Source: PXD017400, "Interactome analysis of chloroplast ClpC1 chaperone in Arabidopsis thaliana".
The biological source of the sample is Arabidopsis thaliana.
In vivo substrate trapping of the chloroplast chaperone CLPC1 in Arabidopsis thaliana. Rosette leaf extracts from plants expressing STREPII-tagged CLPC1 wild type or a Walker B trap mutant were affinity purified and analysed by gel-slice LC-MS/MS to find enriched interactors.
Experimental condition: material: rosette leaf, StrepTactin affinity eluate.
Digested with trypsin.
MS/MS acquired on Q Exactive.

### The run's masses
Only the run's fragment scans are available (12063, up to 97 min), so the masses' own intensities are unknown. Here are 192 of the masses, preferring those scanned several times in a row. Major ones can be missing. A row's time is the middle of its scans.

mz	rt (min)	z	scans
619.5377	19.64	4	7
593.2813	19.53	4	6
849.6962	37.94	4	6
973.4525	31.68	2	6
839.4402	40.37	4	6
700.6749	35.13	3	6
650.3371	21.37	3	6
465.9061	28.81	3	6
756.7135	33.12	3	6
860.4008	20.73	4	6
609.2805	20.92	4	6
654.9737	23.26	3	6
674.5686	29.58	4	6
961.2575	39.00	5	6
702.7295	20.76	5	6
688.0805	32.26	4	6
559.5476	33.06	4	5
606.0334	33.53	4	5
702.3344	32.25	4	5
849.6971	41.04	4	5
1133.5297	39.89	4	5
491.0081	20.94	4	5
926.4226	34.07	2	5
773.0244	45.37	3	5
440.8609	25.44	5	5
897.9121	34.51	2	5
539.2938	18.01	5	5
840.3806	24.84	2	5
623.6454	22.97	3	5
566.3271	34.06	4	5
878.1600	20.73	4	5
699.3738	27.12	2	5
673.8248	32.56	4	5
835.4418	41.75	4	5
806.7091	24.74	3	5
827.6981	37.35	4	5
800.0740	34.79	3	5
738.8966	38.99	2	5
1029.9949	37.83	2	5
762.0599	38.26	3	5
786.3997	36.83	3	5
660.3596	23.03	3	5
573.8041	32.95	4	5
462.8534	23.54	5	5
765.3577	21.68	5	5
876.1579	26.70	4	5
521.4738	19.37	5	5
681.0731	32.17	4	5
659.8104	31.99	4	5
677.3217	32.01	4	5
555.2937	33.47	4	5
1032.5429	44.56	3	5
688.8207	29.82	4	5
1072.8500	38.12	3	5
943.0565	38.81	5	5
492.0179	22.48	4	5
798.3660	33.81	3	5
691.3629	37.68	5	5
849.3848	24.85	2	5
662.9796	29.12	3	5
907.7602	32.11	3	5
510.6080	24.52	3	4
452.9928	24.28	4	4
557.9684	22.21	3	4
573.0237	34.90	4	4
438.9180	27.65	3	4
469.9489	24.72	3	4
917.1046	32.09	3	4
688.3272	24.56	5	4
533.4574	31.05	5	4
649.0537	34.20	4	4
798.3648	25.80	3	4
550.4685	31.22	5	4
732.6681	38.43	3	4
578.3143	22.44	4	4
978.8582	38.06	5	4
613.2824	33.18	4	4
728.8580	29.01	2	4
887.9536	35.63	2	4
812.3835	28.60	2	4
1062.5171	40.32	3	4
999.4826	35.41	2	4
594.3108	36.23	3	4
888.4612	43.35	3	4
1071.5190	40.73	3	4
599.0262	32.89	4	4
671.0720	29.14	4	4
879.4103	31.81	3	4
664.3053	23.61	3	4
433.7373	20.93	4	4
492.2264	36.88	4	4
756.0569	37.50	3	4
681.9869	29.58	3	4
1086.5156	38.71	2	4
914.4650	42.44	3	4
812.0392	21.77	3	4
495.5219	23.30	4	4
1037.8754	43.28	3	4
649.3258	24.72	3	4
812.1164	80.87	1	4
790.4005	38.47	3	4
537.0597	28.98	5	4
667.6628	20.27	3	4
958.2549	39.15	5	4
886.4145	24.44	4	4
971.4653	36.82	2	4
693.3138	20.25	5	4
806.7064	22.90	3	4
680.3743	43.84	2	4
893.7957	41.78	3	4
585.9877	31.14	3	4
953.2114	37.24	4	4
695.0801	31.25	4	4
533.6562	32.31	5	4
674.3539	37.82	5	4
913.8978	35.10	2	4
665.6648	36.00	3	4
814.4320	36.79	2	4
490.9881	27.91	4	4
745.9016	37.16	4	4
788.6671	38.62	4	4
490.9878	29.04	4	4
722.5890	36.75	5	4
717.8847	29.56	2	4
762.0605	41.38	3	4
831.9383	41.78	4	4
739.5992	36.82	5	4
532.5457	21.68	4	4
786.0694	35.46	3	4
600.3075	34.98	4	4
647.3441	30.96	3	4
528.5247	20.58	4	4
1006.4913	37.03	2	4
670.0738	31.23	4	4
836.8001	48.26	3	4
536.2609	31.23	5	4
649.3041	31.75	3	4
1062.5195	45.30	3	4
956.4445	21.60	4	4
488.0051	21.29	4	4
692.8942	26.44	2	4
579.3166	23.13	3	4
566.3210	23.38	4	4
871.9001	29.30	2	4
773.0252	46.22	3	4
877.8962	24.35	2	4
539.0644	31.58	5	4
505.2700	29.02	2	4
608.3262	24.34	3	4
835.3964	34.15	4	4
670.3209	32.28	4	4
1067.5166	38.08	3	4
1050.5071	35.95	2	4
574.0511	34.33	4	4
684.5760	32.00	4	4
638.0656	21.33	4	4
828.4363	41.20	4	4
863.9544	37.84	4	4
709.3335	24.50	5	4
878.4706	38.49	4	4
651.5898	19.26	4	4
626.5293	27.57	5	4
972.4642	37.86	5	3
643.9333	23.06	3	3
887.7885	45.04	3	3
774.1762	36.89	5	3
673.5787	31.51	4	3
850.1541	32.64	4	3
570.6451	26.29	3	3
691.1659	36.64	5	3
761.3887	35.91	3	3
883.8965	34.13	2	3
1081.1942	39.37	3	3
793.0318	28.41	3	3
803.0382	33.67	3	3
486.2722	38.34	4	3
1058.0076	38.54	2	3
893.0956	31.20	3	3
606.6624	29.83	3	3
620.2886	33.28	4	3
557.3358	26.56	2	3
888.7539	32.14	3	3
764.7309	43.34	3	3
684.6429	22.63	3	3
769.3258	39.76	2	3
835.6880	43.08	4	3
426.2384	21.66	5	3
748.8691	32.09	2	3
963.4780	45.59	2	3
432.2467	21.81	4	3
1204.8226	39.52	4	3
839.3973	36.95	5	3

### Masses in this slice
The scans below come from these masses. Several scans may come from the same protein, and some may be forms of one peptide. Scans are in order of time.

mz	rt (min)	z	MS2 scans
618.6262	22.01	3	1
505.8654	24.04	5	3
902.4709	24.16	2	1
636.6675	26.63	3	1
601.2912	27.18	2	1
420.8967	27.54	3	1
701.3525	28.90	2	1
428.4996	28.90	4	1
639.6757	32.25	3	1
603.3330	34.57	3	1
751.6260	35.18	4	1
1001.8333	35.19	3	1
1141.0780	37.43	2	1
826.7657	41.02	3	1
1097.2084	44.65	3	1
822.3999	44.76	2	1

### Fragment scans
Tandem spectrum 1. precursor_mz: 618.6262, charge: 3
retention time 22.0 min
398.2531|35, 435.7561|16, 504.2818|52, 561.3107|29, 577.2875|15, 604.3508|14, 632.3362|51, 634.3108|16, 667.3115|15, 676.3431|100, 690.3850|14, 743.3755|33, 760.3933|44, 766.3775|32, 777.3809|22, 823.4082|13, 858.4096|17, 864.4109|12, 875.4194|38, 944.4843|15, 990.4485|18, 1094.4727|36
Labelled peaks: 504.2818 -> y4; 632.3362 -> y5; 760.3933 -> y6; 875.4194 -> y7; 990.4485 -> y8; 398.2531 -> b4; 561.3107 -> b5; 676.3431 -> b6; 777.3809 -> b7; 864.4109 -> b8; 1094.4727 -> b10; 743.3755 -> y6-NH3; 858.4096 -> y7-NH3
Assignment: RGLAYDTSDDQQDITR [0.99]

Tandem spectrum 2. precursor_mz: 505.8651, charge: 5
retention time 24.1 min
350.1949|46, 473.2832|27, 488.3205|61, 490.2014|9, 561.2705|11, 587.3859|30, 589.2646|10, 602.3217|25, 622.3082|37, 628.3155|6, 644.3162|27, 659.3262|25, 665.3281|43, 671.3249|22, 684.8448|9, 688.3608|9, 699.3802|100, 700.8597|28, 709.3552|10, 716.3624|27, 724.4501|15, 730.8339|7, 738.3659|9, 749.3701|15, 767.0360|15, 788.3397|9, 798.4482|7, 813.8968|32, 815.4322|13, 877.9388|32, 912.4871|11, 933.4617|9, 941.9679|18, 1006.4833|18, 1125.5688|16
Labelled peaks: 488.3205 -> y4; 587.3859 -> y5; 724.4501 -> y6; 1125.5688 -> y10; 684.8448 -> y12(2+); 749.3701 -> y13(2+); 813.8968 -> y14(2+); 877.9388 -> y15(2+); 941.9679 -> y16(2+); 628.3155 -> y16(3+); 1006.4833 -> y17(2+); 671.3249 -> y17(3+); 767.0360 -> y20(3+); 700.8597 -> b12(2+); 933.4617 -> y16-NH3(2+)
Assignment: IISSIEQKEESRGNDDHVSLIR [0.99]

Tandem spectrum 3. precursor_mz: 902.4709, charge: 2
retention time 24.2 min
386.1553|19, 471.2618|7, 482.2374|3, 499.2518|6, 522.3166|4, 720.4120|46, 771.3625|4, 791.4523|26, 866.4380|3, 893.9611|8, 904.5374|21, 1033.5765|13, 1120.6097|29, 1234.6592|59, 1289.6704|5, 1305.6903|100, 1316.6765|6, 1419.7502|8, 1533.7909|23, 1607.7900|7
Labelled peaks: 522.3166 -> y4; 720.4120 -> y6; 791.4523 -> y7; 904.5374 -> y8; 1033.5765 -> y9; 1120.6097 -> y10; 1234.6592 -> y11; 1305.6903 -> y12; 1533.7909 -> y14; 499.2518 -> b5; 771.3625 -> b8; 893.9611 -> precursor-NH3(2+)
Assignment: AAQDIANSELAPTHPIR [0.99]

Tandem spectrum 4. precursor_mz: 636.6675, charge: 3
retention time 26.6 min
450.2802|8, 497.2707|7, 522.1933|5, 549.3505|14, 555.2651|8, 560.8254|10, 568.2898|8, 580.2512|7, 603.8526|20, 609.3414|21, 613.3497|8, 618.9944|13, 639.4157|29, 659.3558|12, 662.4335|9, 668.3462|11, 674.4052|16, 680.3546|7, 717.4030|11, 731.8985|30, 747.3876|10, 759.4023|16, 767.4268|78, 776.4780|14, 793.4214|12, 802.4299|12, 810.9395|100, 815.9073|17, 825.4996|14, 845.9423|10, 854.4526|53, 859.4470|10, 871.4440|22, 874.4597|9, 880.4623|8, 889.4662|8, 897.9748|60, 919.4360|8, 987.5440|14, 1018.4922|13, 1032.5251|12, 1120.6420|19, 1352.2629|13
Labelled peaks: 450.2802 -> y3; 549.3505 -> y4; 662.4335 -> y5; 776.4780 -> y6; 1120.6420 -> y9; 560.8254 -> y9(2+); 731.8985 -> y12(2+); 767.4268 -> y13(2+); 810.9395 -> y14(2+); 854.4526 -> y15(2+); 897.9748 -> y16(2+); 802.4299 -> y14-NH3(2+); 845.9423 -> y15-NH3(2+); 889.4662 -> y16-NH3(2+)
Assignment: [Acetyl]-ASSSADNLTDKNIVFRK [0.99]

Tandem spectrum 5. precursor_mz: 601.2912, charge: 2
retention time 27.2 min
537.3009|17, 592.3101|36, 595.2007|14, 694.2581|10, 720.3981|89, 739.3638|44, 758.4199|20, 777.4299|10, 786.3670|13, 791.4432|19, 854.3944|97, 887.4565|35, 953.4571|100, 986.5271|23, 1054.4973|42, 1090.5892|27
Labelled peaks: 537.3009 -> y4; 739.3638 -> y6; 854.3944 -> y7; 953.4571 -> y8; 1054.4973 -> y9
Assignment: FTVDSDNYIK [0.99]

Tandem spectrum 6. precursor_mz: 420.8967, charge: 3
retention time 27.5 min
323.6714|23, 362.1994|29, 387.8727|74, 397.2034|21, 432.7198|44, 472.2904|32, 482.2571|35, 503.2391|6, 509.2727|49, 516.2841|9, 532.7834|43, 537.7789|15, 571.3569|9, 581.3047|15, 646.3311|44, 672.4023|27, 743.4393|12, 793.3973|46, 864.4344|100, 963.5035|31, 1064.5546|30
Labelled peaks: 362.1994 -> y4; 509.2727 -> y5; 646.3311 -> y6; 323.6714 -> y6(2+); 793.3973 -> y7; 397.2034 -> y7(2+); 864.4344 -> y8; 432.7198 -> y8(2+); 963.5035 -> y9; 482.2571 -> y9(2+); 1064.5546 -> y10; 532.7834 -> y10(2+); 581.3047 -> y11(2+); 387.8727 -> y11(3+); 503.2391 -> internal-AFHF; 516.2841 -> internal-PTVAF
Assignment: VPTVAFHFTGGK [0.99]

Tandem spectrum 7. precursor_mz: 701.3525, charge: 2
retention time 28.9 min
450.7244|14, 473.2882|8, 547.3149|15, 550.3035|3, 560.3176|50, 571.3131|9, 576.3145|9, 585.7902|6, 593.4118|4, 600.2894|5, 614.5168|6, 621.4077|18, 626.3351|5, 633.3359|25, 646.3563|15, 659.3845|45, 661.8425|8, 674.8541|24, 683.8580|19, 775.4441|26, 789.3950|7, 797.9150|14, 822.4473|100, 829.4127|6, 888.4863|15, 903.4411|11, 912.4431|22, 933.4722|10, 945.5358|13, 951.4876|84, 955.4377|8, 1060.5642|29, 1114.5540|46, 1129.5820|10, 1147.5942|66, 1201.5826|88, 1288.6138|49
Labelled peaks: 473.2882 -> y4; 560.3176 -> y5; 659.3845 -> y6; 822.4473 -> y7; 951.4876 -> y8; 1114.5540 -> y9; 1201.5826 -> y10; 1288.6138 -> y11; 933.4722 -> y8-H2O
Assignment: LSSYEYVSQGLR [0.99]

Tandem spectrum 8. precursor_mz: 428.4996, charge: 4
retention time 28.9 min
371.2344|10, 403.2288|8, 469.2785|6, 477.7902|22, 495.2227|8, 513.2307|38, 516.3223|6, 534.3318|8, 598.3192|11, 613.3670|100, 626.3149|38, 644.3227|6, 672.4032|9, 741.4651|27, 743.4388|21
Labelled peaks: 403.2288 -> y3; 613.3670 -> y5; 741.4651 -> y6; 371.2344 -> y6(2+); 477.7902 -> y8(2+); 534.3318 -> y9(2+); 644.3227 -> b6; 469.2785 -> y8-NH3(2+); 513.2307 -> b5-H2O; 626.3149 -> b6-H2O
Assignment: ESAKDIINVKPLIDR [0.90]

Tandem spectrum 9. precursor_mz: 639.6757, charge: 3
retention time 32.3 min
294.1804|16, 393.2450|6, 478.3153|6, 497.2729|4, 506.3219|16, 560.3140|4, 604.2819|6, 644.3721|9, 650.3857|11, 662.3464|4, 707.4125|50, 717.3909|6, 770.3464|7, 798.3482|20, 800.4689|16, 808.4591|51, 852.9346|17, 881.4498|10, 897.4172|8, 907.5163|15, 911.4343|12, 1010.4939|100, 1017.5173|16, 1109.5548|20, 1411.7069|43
Labelled peaks: 294.1804 -> y2; 393.2450 -> y3; 650.3857 -> y6; 707.4125 -> y7; 808.4591 -> y8; 907.5163 -> y9; 852.9346 -> y16(2+); 881.4498 -> b8; 1010.4939 -> b9; 1109.5548 -> b10; 1411.7069 -> b14
Assignment: VLVGHPDYEVTGGSIVFK [0.99]

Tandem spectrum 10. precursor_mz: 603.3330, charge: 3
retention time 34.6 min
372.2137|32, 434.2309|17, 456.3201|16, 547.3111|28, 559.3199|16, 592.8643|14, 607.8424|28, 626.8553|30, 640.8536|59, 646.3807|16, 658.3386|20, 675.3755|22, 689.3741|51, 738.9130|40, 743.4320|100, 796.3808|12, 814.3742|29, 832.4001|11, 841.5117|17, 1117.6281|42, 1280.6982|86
Labelled peaks: 841.5117 -> b8; 1117.6281 -> b10; 559.3199 -> b10(2+); 1280.6982 -> b11; 640.8536 -> b11(2+); 689.3741 -> b12(2+); 738.9130 -> b13(2+)
Assignment: KLTGKDVVFEYPVIEA [0.90]

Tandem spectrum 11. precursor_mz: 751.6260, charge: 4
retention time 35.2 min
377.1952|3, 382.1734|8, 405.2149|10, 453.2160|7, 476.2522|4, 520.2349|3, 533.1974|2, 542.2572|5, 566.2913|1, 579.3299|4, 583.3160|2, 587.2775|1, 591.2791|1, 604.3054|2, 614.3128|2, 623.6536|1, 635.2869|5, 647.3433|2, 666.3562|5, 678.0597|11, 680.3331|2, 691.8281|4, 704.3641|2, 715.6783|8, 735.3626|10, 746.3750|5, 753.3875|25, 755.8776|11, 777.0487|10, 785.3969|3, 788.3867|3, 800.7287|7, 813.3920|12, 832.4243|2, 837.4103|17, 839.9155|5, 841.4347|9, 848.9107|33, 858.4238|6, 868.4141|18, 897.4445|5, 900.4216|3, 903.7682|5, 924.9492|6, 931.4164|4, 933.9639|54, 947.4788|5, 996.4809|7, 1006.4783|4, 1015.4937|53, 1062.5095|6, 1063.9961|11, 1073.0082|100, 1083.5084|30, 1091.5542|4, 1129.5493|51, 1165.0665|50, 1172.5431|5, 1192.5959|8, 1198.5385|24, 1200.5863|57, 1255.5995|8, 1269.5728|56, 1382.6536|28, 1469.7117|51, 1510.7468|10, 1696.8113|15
Labelled peaks: 579.3299 -> y4; 666.3562 -> y5; 753.3875 -> y6; 377.1952 -> y6(2+); 868.4141 -> y7; 996.4809 -> y8; 1083.5084 -> y9; 542.2572 -> y9(2+); 1198.5385 -> y10; 1269.5728 -> y11; 635.2869 -> y11(2+); 1382.6536 -> y12; 691.8281 -> y12(2+); 1510.7468 -> y13; 755.8776 -> y13(2+); 813.3920 -> y14(2+); 1696.8113 -> y15; 848.9107 -> y15(2+); 933.9639 -> y17(2+); 1015.4937 -> y18(2+); 1073.0082 -> y19(2+); 715.6783 -> y19(3+); 1129.5493 -> y20(2+); 1165.0665 -> y21(2+); 777.0487 -> y21(3+); 1200.5863 -> y22(2+); 800.7287 -> y22(3+); 947.4788 -> y26(3+); 405.2149 -> b3; 476.2522 -> b4; 604.3054 -> b5; 746.3750 -> b7; 924.9492 -> y17-H2O(2+); 1006.4783 -> y18-H2O(2+); 1063.9961 -> y19-H2O(2+); 1255.5995 -> y23-H2O(2+); 587.2775 -> b5-NH3
Assignment: YLQAQAAIDYGIADKIADSQDSSFEKR [0.99]

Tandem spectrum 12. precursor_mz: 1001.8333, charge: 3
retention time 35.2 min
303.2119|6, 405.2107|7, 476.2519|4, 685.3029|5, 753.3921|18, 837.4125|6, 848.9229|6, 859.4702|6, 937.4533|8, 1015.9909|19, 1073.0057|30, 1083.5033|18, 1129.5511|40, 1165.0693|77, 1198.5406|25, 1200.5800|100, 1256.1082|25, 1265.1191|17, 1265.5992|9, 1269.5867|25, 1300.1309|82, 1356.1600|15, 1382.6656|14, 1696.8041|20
Same neutral mass as scan 11, at another charge and at about the same time. The peaks in common include scan 11's y11, y12, y15, y15(2+), y19(2+), y20(2+), y21(2+) and y22(2+).
Labelled peaks: 303.2119 -> y2; 753.3921 -> y6; 1083.5033 -> y9; 1198.5406 -> y10; 1269.5867 -> y11; 1382.6656 -> y12; 1696.8041 -> y15; 848.9229 -> y15(2+); 1073.0057 -> y19(2+); 1129.5511 -> y20(2+); 1165.0693 -> y21(2+); 1200.5800 -> y22(2+); 1300.1309 -> y24(2+); 405.2107 -> b3; 476.2519 -> b4; 859.4702 -> b8; 1256.1082 -> y23-NH3(2+)
Assignment: YLQAQAAIDYGIADKIADSQDSSFEKR [0.99]

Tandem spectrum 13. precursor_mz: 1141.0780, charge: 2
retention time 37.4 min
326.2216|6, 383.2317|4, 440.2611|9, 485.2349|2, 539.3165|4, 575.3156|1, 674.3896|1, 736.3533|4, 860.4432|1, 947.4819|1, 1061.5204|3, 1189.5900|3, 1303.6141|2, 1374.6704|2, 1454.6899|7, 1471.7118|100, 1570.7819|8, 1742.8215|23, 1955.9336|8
Labelled peaks: 575.3156 -> y5; 674.3896 -> y6; 860.4432 -> y8; 947.4819 -> y9; 1061.5204 -> y10; 1189.5900 -> y11; 1303.6141 -> y12; 1374.6704 -> y13; 1471.7118 -> y14; 736.3533 -> y14(2+); 1570.7819 -> y15; 1742.8215 -> y17; 1955.9336 -> y20; 383.2317 -> b4; 539.3165 -> b6; 1454.6899 -> y14-NH3
Assignment: [Acetyl]-ALVGGVGDVPANQNSGEVESLAR [0.99]

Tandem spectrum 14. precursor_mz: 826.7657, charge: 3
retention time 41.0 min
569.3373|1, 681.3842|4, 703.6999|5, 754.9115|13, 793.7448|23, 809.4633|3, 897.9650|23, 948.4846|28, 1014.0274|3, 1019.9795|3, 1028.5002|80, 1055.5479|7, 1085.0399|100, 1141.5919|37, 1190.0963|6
Labelled peaks: 681.3842 -> y12(2+); 754.9115 -> y13(2+); 897.9650 -> y16(2+); 948.4846 -> y17(2+); 1028.5002 -> y18(2+); 1085.0399 -> y19(2+); 1141.5919 -> y20(2+); 1190.0963 -> y21(2+); 793.7448 -> y21(3+); 809.4633 -> y7-NH3; 1019.9795 -> y18-NH3(2+)
Assignment: VPIIC[Carbamidomethyl]TGNDFSTLYAPLIRDGR [0.90]

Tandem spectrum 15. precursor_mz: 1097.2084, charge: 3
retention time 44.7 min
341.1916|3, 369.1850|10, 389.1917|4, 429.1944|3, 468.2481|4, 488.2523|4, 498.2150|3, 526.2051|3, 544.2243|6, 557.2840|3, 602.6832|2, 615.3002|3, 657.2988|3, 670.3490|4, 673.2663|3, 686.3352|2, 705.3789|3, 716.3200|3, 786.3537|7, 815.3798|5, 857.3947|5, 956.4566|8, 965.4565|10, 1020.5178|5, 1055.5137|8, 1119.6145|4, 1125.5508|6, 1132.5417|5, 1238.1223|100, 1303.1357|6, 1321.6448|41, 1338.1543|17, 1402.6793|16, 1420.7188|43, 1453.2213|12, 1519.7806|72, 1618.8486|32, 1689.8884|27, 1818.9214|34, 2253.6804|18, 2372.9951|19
Labelled peaks: 705.3789 -> y6; 1020.5178 -> y9; 1321.6448 -> y12; 1420.7188 -> y13; 1519.7806 -> y14; 1618.8486 -> y15; 1689.8884 -> y16; 1818.9214 -> y17; 1238.1223 -> y23(2+); 1338.1543 -> y25(2+); 1402.6793 -> y26(2+); 615.3002 -> b6; 686.3352 -> b7; 815.3798 -> b8; 468.2481 -> b5-H2O; 429.1944 -> internal-VEAE; 544.2243 -> internal-PETTD
Assignment: AESVVEAEPETTDIEAVVVSDVSEVTEEKAK [0.90]

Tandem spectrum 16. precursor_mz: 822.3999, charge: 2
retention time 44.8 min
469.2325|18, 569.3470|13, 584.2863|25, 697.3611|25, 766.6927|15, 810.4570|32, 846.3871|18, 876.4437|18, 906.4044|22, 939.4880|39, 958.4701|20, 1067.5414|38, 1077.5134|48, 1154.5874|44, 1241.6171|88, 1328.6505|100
Labelled peaks: 584.2863 -> y4; 697.3611 -> y5; 810.4570 -> y6; 939.4880 -> y7; 1067.5414 -> y8; 1154.5874 -> y9; 1241.6171 -> y10; 1328.6505 -> y11
Assignment: SVESSSQELLDFFR [0.99]

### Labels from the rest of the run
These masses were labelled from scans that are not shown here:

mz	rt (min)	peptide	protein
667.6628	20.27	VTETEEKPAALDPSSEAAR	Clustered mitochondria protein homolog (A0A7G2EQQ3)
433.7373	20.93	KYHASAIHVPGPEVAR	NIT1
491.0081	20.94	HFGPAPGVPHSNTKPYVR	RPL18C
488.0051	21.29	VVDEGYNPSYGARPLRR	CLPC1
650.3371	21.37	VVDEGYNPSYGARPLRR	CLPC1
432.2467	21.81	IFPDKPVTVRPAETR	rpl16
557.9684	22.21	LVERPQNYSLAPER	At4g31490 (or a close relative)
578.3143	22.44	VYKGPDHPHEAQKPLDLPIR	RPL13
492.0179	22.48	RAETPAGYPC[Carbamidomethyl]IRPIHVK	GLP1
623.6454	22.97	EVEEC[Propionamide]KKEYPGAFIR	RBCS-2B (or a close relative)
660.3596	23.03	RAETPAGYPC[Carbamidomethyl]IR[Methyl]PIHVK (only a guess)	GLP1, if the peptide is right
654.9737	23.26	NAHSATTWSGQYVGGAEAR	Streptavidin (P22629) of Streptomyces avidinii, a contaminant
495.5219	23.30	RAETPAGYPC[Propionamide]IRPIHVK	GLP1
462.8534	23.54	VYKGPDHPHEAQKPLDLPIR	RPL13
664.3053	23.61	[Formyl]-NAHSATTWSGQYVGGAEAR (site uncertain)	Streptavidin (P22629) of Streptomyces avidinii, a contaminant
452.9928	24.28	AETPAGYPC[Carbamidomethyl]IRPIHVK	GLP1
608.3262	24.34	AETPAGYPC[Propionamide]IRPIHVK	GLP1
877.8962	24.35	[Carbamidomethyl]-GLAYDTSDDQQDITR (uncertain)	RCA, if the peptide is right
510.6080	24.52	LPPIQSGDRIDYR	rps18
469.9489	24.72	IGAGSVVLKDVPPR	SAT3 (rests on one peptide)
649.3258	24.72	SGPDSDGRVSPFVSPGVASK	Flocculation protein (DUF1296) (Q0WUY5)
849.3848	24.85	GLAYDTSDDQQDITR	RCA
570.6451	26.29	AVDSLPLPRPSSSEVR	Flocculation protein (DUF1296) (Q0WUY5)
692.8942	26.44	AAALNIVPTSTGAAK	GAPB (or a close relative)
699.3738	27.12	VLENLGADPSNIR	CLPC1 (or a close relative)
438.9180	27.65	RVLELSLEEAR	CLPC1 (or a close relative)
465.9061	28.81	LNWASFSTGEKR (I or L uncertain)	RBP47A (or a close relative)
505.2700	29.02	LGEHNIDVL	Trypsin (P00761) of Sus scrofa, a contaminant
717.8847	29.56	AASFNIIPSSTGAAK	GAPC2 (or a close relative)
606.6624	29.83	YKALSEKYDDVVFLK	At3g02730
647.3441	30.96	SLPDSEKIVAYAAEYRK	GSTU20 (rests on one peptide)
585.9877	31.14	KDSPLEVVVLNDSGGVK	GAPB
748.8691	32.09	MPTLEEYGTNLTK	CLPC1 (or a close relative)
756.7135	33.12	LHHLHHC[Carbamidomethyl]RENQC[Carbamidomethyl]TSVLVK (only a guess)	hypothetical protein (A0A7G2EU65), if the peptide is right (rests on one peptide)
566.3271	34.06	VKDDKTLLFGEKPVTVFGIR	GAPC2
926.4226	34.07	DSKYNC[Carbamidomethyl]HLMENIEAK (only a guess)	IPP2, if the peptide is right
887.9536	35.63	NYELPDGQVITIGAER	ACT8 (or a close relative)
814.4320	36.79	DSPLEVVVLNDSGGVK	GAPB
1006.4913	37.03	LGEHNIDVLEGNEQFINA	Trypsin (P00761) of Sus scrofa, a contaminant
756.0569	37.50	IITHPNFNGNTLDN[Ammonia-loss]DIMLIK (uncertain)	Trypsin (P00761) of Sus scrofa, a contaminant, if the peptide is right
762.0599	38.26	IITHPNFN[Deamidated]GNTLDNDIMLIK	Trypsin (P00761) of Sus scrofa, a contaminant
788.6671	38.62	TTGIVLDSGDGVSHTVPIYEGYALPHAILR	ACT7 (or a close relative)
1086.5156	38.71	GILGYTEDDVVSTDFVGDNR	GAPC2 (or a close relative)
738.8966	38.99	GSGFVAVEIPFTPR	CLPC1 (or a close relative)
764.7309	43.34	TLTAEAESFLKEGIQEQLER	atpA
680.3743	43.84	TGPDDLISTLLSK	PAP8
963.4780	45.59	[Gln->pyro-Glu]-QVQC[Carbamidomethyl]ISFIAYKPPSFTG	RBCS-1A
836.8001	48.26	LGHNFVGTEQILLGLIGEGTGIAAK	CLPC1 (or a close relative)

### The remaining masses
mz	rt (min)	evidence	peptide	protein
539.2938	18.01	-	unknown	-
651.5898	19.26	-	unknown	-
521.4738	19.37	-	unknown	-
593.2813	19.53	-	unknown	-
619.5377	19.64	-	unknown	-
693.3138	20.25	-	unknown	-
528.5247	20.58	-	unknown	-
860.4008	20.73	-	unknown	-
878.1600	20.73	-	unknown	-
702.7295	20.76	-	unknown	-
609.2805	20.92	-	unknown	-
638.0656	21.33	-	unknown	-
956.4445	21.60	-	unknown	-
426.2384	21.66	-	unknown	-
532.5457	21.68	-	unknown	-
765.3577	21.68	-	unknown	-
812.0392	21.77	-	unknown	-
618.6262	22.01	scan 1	RGLAYDTSDDQQDITR	RCA
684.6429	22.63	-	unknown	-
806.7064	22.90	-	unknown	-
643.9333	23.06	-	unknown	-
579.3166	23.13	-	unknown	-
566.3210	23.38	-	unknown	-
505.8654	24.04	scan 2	IISSIEQKEESRGNDDHVSLIR	GRF1
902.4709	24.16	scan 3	AAQDIANSELAPTHPIR	GRF1
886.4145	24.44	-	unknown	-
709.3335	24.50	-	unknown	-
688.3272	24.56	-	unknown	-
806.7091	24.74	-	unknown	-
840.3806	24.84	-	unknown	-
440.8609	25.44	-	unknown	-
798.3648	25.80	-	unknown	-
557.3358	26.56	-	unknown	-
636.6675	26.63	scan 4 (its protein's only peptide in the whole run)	[Acetyl]-ASSSADNLTDKNIVFRK	AGD8 (rests on one peptide)
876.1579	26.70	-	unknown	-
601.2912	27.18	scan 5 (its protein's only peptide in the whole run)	FTVDSDNYIK	ARD2 (or a close relative) (rests on one peptide)
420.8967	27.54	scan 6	VPTVAFHFTGGK	ASPG1
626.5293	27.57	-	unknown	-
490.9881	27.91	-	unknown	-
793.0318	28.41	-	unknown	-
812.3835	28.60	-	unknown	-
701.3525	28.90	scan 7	LSSYEYVSQGLR	RCA
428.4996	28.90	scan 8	ESAKDIINVKPLIDR	PSBQ1
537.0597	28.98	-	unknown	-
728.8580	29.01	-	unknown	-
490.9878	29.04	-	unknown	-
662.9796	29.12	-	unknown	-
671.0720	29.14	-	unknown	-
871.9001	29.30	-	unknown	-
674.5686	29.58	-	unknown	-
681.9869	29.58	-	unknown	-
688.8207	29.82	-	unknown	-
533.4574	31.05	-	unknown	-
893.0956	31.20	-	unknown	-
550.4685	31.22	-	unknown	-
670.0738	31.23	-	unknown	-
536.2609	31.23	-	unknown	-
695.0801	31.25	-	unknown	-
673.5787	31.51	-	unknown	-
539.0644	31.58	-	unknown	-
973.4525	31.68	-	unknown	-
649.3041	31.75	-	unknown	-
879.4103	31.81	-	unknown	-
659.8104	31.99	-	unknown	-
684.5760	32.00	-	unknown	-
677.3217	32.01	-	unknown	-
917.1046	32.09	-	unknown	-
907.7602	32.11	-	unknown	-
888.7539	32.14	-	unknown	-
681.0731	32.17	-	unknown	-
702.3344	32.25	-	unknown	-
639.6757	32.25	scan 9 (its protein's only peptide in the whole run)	VLVGHPDYEVTGGSIVFK	ABCI6 (rests on one peptide)
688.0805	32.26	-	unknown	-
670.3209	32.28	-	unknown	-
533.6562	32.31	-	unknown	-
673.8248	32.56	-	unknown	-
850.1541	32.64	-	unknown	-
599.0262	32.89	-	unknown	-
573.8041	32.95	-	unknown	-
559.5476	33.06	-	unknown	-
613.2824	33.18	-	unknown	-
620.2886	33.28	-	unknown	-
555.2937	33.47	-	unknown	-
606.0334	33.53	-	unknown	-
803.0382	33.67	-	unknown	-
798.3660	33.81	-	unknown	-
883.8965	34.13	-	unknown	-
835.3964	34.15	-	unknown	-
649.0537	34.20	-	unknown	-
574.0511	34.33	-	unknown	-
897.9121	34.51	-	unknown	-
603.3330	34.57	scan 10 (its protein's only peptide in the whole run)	KLTGKDVVFEYPVIEA	RPS7B (rests on one peptide)
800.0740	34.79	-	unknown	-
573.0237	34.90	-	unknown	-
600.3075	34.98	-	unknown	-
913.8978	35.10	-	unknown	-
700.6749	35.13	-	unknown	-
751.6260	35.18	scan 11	YLQAQAAIDYGIADKIADSQDSSFEKR	CLPR1
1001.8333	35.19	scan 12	YLQAQAAIDYGIADKIADSQDSSFEKR	CLPR1
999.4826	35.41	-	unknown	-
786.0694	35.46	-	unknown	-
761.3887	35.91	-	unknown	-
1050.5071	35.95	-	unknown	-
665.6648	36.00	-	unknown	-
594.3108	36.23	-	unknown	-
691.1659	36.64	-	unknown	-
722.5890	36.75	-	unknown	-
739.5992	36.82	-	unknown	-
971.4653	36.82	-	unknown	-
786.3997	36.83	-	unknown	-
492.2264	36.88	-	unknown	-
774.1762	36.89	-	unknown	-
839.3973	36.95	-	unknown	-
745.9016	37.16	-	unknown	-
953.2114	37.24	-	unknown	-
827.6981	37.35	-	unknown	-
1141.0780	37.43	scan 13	[Acetyl]-ALVGGVGDVPANQNSGEVESLAR	CYS6
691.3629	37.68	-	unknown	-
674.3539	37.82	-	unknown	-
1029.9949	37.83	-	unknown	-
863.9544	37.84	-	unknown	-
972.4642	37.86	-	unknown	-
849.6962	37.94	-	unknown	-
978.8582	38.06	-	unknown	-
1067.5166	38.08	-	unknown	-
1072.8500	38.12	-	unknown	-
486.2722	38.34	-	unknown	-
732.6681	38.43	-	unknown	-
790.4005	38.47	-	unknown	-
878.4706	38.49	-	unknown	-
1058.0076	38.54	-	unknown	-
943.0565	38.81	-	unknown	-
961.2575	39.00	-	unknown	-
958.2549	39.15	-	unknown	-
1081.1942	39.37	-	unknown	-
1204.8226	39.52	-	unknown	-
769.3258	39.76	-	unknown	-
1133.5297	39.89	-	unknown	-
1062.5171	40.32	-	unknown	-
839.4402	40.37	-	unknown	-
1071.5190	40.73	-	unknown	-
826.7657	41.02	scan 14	VPIIC[Carbamidomethyl]TGNDFSTLYAPLIRDGR	RCA
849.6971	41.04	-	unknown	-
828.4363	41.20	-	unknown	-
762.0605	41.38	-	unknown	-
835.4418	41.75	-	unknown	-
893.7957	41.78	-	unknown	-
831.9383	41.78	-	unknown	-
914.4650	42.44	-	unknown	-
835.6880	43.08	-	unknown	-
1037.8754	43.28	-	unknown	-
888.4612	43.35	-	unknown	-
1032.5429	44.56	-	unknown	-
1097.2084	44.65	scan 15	AESVVEAEPETTDIEAVVVSDVSEVTEEKAK	RPL21
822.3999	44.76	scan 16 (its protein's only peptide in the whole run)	SVESSSQELLDFFR	E1 ALPHA (rests on one peptide)
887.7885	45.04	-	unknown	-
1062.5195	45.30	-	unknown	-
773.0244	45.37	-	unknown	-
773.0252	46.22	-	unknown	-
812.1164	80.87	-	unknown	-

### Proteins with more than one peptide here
- Scans 1, 7 and 14: 3 peptides of Ribulose bisphosphate carboxylase/oxygenase activase, chloroplastic (RCA, P10896). These scans cover residues 72-87, 109-120 and 278-299 of its 474 residues.
- Scans 2 and 3: 2 peptides of 14-3-3-like protein GF14 chi (GRF1, P42643). These scans cover residues 70-91 and 162-178 of its 267 residues.